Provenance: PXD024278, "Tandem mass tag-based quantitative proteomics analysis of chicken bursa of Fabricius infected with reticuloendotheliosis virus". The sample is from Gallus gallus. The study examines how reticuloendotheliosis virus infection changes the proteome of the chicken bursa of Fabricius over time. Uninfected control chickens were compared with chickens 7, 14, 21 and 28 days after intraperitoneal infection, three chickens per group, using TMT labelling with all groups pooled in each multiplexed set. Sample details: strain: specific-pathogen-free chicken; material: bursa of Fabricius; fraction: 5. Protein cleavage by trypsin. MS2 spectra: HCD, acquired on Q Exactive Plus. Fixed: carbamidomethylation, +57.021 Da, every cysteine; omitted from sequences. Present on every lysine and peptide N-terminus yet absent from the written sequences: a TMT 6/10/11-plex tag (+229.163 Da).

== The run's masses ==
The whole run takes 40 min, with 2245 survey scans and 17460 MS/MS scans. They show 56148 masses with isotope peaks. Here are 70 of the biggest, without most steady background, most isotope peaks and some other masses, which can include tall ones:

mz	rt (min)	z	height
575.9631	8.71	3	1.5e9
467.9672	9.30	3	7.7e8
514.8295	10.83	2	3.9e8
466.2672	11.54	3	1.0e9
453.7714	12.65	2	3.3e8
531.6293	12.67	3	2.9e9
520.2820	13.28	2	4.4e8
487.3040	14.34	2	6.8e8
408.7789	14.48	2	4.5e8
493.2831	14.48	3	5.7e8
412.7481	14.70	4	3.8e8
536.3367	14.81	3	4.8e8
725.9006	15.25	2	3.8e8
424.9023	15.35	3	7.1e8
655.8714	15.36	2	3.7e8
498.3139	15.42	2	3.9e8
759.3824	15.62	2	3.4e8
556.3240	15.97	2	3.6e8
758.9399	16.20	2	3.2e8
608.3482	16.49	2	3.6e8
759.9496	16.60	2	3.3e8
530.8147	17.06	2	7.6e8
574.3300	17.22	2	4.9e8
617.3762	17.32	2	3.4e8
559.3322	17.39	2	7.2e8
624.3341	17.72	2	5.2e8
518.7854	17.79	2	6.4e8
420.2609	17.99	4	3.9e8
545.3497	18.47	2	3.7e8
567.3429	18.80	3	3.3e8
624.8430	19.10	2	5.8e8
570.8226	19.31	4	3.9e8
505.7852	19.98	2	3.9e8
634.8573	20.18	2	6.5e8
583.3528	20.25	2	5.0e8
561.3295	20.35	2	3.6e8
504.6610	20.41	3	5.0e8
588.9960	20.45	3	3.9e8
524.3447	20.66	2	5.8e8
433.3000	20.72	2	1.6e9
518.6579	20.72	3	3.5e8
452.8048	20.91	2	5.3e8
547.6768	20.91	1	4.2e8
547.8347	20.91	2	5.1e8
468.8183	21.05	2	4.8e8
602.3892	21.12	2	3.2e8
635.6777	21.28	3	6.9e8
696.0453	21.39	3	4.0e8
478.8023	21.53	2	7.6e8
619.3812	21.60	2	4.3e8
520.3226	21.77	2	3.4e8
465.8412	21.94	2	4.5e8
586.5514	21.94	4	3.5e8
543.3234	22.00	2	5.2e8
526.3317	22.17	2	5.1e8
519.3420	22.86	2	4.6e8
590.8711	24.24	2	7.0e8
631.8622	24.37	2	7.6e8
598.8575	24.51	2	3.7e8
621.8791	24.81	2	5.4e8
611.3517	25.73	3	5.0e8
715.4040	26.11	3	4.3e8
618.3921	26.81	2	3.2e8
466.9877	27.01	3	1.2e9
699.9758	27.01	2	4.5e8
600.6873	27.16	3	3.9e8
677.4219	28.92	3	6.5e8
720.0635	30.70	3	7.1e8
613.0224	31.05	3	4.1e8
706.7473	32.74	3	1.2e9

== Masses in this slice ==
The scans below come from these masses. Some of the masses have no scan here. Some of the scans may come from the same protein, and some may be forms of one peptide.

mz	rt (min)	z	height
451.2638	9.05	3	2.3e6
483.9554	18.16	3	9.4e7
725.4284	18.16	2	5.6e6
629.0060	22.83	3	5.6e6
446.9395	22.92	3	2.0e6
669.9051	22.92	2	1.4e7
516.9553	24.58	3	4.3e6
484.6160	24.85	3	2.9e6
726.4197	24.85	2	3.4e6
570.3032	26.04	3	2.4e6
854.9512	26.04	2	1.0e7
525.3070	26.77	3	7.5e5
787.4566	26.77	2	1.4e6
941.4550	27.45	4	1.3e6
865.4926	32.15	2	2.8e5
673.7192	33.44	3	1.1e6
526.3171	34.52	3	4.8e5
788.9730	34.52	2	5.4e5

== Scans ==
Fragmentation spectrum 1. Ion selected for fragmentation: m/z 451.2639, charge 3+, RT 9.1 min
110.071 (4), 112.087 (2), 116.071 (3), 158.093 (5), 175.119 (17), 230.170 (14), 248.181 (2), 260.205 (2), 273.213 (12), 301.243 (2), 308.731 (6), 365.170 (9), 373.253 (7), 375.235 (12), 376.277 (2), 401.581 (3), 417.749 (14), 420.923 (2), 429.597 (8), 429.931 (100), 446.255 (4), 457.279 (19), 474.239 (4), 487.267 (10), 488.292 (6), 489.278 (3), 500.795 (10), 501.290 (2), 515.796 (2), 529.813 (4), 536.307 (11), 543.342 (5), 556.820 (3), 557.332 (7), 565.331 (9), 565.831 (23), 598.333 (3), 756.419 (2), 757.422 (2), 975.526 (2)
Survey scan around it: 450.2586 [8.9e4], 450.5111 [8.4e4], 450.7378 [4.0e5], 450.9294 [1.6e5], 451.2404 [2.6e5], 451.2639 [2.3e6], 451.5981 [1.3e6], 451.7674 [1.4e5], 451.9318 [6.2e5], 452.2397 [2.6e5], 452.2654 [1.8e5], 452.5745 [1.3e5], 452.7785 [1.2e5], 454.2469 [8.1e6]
Candidate sequences:
1. M[+15.9949]KQDSLR [30%]
2. M[+15.9949]KDQSLR [20%]
3. something unlisted [50%]
The evidence is split between these peptides.
Identified fragments (best match): 112.087 imm. R-NH3 | 158.093 y1-NH3 | 175.119 y1 | 230.170 tag ion | 375.235 y3 | 429.931 parent-CH4SO+++ | 488.292 y6++ | 489.278 b4++

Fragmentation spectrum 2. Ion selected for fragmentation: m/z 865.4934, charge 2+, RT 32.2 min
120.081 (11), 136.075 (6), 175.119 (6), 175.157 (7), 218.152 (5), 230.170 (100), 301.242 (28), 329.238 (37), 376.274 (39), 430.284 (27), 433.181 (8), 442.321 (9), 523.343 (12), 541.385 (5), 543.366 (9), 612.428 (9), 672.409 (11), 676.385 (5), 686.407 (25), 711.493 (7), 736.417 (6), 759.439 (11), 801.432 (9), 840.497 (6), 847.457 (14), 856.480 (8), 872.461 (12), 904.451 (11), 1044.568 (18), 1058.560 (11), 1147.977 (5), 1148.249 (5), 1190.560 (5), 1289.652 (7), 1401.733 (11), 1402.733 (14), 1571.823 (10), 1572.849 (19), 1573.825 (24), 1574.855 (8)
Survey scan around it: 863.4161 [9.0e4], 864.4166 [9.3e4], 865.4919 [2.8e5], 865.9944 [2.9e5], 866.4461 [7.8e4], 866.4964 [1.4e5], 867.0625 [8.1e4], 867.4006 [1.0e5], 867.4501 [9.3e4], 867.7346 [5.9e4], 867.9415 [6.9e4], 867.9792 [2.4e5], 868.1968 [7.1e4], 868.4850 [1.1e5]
Candidate sequences: no reliable match

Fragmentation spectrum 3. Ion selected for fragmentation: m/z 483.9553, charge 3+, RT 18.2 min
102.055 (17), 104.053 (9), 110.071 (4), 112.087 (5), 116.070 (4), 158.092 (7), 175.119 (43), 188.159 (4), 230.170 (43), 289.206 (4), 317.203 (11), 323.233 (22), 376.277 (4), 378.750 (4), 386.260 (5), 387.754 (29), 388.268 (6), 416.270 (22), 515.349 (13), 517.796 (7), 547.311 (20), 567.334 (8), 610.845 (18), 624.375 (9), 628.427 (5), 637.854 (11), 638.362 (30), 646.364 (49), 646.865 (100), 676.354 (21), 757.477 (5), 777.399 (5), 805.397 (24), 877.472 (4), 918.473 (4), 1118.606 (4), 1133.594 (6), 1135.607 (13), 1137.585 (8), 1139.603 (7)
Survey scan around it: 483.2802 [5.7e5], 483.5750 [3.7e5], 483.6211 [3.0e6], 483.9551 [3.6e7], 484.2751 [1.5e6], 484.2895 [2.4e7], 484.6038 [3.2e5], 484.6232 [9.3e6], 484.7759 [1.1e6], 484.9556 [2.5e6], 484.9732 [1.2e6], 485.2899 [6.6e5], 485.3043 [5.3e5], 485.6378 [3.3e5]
Candidate sequences:
1. SVMEELKR [99%]
Identified fragments: 102.055 imm. E | 104.053 imm. M | 112.087 imm. R-NH3 | 158.092 y1-NH3 | 175.119 y1 | 230.170 tag ion | 289.206 a1 | 317.203 b1 | 323.233 y3++ | 378.750 y4-H2O++ | 387.754 y4++ | 416.270 b2 | 515.349 y2-NH3 | 517.796 y6++ | 547.311 b3 | 567.334 y7++ | 628.427 y3-NH3 | 676.354 b4 | 757.477 y4-NH3 | 777.399 a5 | 805.397 b5 | 918.473 b6

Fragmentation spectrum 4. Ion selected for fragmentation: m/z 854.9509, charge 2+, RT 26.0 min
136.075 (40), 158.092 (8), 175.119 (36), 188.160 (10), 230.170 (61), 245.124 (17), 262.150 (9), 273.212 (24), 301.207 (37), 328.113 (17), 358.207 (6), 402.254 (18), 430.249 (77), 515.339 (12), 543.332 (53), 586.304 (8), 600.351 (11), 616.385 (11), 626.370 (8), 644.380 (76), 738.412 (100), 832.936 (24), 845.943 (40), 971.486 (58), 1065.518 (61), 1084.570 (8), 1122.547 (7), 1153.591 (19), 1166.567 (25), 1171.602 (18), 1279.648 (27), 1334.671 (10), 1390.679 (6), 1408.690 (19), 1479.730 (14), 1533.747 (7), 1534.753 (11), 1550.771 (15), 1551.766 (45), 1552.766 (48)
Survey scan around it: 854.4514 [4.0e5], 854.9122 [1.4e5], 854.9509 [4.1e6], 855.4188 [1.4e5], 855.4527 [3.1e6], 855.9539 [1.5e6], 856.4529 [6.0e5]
Candidate sequences:
1. AELTPDDLSYISR [99%]
Identified fragments: 136.075 imm. Y | 158.092 y1-NH3 | 175.119 y1 | 230.170 tag ion | 245.124 y2-NH3 | 262.150 y2 | 273.212 a1 | 301.207 b1 | 328.113 PDD internal | 358.207 y3-NH3 | 402.254 a2 | 430.249 b2 | 515.339 a3 | 543.332 b3 | 616.385 a4 | 626.370 b4-H2O | 644.380 b4 | 738.412 y6 | 845.943 parent-H2O++ | 971.486 b7 | 1065.518 y9 | 1084.570 b8 | 1153.591 b9-H2O | 1166.567 y10 | 1171.602 b9 | 1279.648 y11 | 1334.671 b10 | 1390.679 y12-H2O | 1408.690 y12

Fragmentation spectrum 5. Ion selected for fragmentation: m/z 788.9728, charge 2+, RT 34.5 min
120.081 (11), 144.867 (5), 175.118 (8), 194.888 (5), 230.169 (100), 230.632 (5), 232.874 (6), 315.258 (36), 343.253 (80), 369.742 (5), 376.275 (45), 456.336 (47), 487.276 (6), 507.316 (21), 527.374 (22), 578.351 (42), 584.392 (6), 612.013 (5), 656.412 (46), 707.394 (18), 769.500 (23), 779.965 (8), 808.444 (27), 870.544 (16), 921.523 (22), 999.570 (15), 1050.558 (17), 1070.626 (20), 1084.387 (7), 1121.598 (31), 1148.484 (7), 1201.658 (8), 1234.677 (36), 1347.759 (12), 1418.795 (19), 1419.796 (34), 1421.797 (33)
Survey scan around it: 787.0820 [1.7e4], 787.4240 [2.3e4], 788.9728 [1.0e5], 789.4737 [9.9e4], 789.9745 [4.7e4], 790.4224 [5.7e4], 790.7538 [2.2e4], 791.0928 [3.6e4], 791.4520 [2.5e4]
Candidate sequences:
1. LLAELTEAMK [99%]
Identified fragments: 230.169 tag ion | 315.258 a1 | 343.253 b1 | 376.275 y1 | 456.336 b2 | 507.316 y2 | 527.374 b3 | 578.351 y3 | 656.412 b4 | 707.394 y4 | 769.500 b5 | 779.965 parent-H2O++ | 808.444 y5 | 870.544 b6 | 921.523 y6 | 1050.558 y7 | 1070.626 b8 | 1121.598 y8 | 1201.658 b9 | 1234.677 y9

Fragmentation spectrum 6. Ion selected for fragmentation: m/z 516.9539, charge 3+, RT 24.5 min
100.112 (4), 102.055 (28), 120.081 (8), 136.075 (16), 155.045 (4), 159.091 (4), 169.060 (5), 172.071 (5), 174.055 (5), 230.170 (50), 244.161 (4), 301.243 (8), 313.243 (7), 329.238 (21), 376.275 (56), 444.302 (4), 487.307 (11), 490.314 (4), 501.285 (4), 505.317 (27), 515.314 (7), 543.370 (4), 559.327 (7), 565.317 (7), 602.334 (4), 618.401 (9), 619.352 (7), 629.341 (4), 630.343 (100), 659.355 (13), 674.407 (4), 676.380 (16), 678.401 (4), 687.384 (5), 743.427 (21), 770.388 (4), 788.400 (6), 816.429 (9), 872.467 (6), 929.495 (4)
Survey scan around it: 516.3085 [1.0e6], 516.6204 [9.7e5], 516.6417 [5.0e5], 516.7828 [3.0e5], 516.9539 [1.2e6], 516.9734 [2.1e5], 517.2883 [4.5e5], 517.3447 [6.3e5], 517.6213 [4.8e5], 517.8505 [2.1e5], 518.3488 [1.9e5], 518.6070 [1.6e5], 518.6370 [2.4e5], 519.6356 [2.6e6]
Candidate sequences:
1. VWDLEGNEK selected as M+1 [99%]
Identified fragments: 102.055 imm. E | 159.091 imm. W | 172.071 GN internal | 230.170 tag ion | 301.243 a1 | 329.238 b1 | 376.275 y1 | 487.307 y2-H2O | 505.317 y2 | 515.314 b2 | 602.334 y3-NH3 | 630.343 b3 | 659.355 y4-NH3 | 676.380 y4 | 743.427 b4 | 788.400 y5-NH3 | 872.467 b5 | 929.495 b6

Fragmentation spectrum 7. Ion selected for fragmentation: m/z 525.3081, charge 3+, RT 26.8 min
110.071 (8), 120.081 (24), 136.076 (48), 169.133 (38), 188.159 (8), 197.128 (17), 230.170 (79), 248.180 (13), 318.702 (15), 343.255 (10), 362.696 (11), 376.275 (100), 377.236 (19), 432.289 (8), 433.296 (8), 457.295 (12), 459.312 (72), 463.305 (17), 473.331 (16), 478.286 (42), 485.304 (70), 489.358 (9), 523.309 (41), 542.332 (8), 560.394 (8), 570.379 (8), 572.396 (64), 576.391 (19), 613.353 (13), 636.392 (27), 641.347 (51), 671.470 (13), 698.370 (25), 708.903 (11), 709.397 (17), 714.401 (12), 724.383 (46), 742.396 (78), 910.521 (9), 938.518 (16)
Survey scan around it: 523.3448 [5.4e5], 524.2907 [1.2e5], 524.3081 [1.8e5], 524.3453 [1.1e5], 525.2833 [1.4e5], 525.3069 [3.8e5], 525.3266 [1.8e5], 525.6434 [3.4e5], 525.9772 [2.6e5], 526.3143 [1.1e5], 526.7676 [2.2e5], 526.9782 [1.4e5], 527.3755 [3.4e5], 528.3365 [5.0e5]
Candidate sequences:
1. FTYTPVIM[+15.9949]K [99%]
Identified fragments: 120.081 imm. F | 136.076 imm. Y | 169.133 PV-CO internal | 197.128 PV internal | 230.170 tag ion | 318.702 y3++ | 376.275 y1 | 377.236 b1 | 459.312 y2-CH4SO | 478.286 b2 | 523.309 y2 | 572.396 y3-CH4SO | 613.353 a3 | 636.392 y3 | 641.347 b3 | 714.401 a4 | 724.383 b4-H2O | 742.396 b4 | 910.521 a6 | 938.518 b6

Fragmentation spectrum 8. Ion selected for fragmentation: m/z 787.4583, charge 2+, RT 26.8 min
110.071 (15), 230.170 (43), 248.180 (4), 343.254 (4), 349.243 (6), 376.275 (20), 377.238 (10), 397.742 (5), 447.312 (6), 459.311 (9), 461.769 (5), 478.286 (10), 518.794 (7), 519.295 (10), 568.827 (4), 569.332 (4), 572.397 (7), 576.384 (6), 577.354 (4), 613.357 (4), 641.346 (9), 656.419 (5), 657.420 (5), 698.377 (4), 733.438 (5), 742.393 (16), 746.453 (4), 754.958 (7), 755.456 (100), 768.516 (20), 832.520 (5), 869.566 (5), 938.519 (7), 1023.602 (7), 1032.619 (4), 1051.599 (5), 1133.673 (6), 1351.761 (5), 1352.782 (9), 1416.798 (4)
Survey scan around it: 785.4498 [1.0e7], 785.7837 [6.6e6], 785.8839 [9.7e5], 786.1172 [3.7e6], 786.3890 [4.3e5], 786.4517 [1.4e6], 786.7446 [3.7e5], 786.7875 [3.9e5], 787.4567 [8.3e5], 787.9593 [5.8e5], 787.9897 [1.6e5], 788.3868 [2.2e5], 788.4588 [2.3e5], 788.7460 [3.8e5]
Same neutral mass as scan 7, at another charge and at about the same time. The peaks in common include that scan's b1, b2, b3, b4, b6 and y1.
Candidate sequences:
1. FTYTPVIM[+15.9949]K [99%]
Identified fragments: 230.170 tag ion | 349.243 a1 | 376.275 y1 | 377.238 b1 | 459.311 y2-CH4SO | 478.286 b2 | 572.397 y3-CH4SO | 613.357 a3 | 641.346 b3 | 742.393 b4 | 755.456 parent-CH4SO++ | 768.516 y5-CH4SO | 832.520 y5 | 869.566 y6-CH4SO | 938.519 b6 | 1023.602 a7 | 1051.599 b7 | 1133.673 y8-CH4SO

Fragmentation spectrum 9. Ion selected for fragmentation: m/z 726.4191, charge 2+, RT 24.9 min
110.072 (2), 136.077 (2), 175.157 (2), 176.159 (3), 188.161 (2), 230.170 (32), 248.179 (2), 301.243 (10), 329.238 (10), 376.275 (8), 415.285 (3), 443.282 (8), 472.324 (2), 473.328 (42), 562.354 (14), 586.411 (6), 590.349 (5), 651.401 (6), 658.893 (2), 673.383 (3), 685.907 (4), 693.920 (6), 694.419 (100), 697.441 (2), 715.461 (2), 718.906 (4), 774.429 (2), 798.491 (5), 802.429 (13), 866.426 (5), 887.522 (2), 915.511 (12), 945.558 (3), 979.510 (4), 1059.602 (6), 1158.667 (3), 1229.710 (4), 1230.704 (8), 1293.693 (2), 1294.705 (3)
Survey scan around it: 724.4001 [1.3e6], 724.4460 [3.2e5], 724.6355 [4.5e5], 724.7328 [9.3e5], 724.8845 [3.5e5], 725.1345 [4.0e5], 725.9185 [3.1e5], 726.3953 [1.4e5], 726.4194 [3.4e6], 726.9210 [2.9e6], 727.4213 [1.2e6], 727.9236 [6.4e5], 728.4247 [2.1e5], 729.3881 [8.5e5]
Candidate sequences:
1. VNFM[+15.9949]EIPK [99%]
Identified fragments: 230.170 tag ion | 301.243 a1 | 329.238 b1 | 376.275 y1 | 415.285 a2 | 443.282 b2 | 473.328 y2 | 562.354 a3 | 586.411 y3 | 590.349 b3 | 673.383 b4-CH4SO | 694.419 parent-CH4SO++ | 697.441 y4-H2O | 798.491 y5-CH4SO | 802.429 b5-CH4SO | 866.426 b5 | 915.511 b6-CH4SO | 945.558 y6-CH4SO | 979.510 b6 | 1059.602 y7-CH4SO

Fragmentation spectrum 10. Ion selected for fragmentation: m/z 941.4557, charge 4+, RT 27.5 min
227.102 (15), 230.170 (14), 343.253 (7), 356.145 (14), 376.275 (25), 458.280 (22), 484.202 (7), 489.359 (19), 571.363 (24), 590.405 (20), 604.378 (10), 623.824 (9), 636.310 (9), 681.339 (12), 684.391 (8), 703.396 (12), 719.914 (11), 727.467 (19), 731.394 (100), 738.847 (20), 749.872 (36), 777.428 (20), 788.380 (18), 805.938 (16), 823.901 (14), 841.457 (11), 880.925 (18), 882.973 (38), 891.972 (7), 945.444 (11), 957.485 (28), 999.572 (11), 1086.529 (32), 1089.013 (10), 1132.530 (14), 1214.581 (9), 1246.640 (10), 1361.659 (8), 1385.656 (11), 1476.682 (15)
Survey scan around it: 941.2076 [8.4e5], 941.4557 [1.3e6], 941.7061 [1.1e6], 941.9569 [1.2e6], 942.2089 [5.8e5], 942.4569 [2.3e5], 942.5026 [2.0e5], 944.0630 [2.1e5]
Candidate sequences:
1. IDICPEEQGNLSSSLENAVDDCSGSQHTLK selected as M+1 [99%]
Identified fragments: 227.102 PE internal | 230.170 tag ion | 343.253 b1 | 356.145 PEE internal | 376.275 y1 | 458.280 b2 | 484.202 PEEQ internal | 489.359 y2 | 571.363 b3 | 590.405 y3 | 623.824 y9++ | 681.339 y10++ | 703.396 a4 | 727.467 y4 | 731.394 b4 | 738.847 y11++ | 788.380 y12++ | 823.901 y13++ | 880.925 y14++ | 945.444 y15++ | 957.485 b6 | 999.572 y7 | 1086.529 b7 | 1089.013 y18++ | 1132.530 y19++ | 1214.581 b8 | 1246.640 y9 | 1361.659 y10 | 1385.656 b10 | 1476.682 y11

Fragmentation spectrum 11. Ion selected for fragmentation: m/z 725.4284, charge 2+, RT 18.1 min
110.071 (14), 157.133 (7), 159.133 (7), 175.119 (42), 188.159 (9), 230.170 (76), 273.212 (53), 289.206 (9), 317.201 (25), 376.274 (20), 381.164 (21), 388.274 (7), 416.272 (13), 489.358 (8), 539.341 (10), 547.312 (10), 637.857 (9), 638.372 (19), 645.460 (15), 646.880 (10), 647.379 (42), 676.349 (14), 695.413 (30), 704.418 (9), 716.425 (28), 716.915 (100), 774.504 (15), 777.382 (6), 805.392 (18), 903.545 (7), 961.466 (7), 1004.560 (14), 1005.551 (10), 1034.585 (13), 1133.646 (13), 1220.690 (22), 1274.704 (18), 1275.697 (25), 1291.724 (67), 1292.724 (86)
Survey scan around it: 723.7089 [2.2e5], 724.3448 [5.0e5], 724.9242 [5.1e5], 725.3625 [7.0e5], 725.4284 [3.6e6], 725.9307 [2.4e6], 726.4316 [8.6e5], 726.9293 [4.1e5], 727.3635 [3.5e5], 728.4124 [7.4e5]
Same neutral mass as scan 3, in a different charge state and at about the same time. The peaks in common include scan 3's b1, b2, b3, b4, b5 and y1.
Candidate sequences:
1. SVMEELKR [99%]
Identified fragments: 175.119 y1 | 230.170 tag ion | 289.206 a1 | 317.201 b1 | 388.274 a2 | 416.272 b2 | 547.312 b3 | 638.372 b7++ | 645.460 y3 | 676.349 b4 | 716.425 parent-H2O++ | 716.915 parent-NH3++ | 774.504 y4 | 805.392 b5 | 903.545 y5 | 1034.585 y6 | 1133.646 y7

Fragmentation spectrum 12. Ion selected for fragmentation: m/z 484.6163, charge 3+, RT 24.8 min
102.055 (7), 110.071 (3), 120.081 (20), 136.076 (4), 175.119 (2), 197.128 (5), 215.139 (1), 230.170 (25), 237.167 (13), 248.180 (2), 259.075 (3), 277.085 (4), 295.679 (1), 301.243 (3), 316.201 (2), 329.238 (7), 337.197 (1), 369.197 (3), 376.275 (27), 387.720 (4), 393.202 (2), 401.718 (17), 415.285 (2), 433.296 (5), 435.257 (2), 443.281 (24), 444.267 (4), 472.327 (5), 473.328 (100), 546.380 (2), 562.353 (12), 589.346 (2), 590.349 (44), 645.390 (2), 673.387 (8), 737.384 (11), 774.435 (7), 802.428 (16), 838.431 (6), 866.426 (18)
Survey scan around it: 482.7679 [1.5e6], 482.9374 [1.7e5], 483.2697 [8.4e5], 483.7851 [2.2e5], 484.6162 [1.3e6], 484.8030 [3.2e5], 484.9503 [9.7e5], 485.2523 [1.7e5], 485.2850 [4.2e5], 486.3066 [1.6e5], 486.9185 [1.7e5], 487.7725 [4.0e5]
Same neutral mass as scan 9, in a different charge state and at about the same time. Shared peaks include that scan's b1, b2, b3, b5, y1 and y2.
Candidate sequences:
1. VNFM[+15.9949]EIPK [99%]
Identified fragments: 102.055 imm. E | 120.081 imm. F | 230.170 tag ion | 237.167 y2++ | 259.075 M[+15.9949]E-H2O internal | 277.085 M[+15.9949]E internal | 301.243 a1 | 329.238 b1 | 376.275 y1 | 415.285 a2 | 443.281 b2 | 473.328 y2 | 562.353 a3 | 590.349 b3 | 673.387 b4-CH4SO | 737.384 b4 | 802.428 b5-CH4SO | 838.431 a5 | 866.426 b5

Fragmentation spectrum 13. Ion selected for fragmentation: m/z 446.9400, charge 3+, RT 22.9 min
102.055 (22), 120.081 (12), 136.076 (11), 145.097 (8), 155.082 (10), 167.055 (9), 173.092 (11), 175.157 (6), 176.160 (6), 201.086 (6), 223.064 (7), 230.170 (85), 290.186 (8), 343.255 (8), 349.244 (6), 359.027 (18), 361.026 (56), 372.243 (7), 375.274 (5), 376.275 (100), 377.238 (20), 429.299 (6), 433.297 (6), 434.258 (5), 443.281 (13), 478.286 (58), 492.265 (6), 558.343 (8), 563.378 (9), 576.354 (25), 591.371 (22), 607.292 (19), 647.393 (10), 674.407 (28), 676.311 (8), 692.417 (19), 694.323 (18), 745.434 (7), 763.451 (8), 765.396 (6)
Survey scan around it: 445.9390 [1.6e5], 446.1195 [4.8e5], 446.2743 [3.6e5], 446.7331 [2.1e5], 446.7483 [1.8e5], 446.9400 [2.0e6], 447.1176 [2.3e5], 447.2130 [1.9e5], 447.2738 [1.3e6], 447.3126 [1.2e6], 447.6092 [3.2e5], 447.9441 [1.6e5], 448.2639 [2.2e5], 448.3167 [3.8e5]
Candidate sequences:
1. FTITAEAK [99%]
Identified fragments: 102.055 imm. E | 120.081 imm. F | 145.097 TA-CO internal | 155.082 TA-H2O internal | 173.092 TA internal | 201.086 AE internal | 230.170 tag ion | 349.244 a1 | 376.275 y1 | 377.238 b1 | 429.299 y2-H2O | 478.286 b2 | 558.343 y3-H2O | 563.378 a3 | 576.354 y3 | 591.371 b3 | 647.393 y4 | 674.407 b4-H2O | 692.417 b4 | 763.451 b5

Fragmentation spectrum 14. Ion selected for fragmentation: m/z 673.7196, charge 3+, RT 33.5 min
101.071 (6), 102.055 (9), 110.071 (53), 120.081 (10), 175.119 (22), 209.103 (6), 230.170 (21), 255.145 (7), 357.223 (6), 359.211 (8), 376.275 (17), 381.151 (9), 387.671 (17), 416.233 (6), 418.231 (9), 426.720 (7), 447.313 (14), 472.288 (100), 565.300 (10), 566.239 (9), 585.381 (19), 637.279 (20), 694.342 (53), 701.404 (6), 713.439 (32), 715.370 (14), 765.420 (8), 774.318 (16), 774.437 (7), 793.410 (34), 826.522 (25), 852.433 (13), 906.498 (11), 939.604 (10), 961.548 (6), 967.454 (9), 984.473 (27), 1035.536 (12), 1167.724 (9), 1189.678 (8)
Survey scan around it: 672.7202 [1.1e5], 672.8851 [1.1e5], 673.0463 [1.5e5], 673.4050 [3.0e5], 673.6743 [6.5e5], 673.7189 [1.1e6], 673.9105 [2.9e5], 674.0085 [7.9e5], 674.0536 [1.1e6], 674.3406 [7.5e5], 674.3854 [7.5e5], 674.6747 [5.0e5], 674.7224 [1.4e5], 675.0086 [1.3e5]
Candidate sequences:
1. EIIQLLLDHGADPSIR [99%]
Identified fragments: 101.071 imm. Q | 102.055 imm. E | 110.071 imm. H | 175.119 y1 | 230.170 tag ion | 357.223 y3-H2O | 359.211 b1 | 381.151 DHGA internal | 426.720 y8++ | 472.288 b2 | 585.381 b3 | 713.439 b4 | 715.370 y7 | 765.420 b12-H2O++ | 774.437 b12++ | 826.522 b5 | 852.433 y8 | 939.604 b6 | 967.454 y9 | 1167.724 b8

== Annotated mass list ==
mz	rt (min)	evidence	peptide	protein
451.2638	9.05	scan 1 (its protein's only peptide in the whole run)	M[+15.9949]KQDSLR (only a guess)	NUP37, if the peptide is right (rests on one peptide)
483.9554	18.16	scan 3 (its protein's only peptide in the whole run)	SVMEELKR	MAGOH (rests on one peptide)
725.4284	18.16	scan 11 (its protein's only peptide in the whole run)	SVMEELKR	MAGOH (rests on one peptide)
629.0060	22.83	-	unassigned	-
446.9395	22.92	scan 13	FTITAEAK	OVSTL
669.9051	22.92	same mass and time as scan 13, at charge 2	FTITAEAK	OVSTL
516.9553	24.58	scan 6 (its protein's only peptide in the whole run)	VWDLEGNEK selected as M+1	NUP37 (rests on one peptide)
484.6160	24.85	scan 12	VNFM[+15.9949]EIPK	OVSTL
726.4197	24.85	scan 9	VNFM[+15.9949]EIPK	OVSTL
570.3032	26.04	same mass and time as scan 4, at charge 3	AELTPDDLSYISR	OVSTL
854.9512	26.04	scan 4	AELTPDDLSYISR	OVSTL
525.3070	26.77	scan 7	FTYTPVIM[+15.9949]K	NFATC3
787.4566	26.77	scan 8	FTYTPVIM[+15.9949]K	NFATC3
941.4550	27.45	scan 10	IDICPEEQGNLSSSLENAVDDCSGSQHTLK selected as M+1	NFATC3
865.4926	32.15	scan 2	unassigned	-
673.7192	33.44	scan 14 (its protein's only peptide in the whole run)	EIIQLLLDHGADPSIR	Uncharacterized protein (F1NIH0) (rests on one peptide)
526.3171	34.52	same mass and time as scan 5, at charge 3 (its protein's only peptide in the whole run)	LLAELTEAMK	OPTN (rests on one peptide)
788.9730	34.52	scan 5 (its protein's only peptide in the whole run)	LLAELTEAMK	OPTN (rests on one peptide)

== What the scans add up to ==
- Scans 4, 9, 12 and 13: 3 peptides of Ovostatin (OVSTL, A0A8V0ZTX8). These scans cover residues 899-906, 1242-1254 and 1300-1307 of its 1492 residues.
- Scans 7, 8 and 10: 2 peptides of Nuclear factor of activated T cells 3 (NFATC3, A0A1D5P8S9). These scans cover residues 353-382 and 693-701 of its 1121 residues.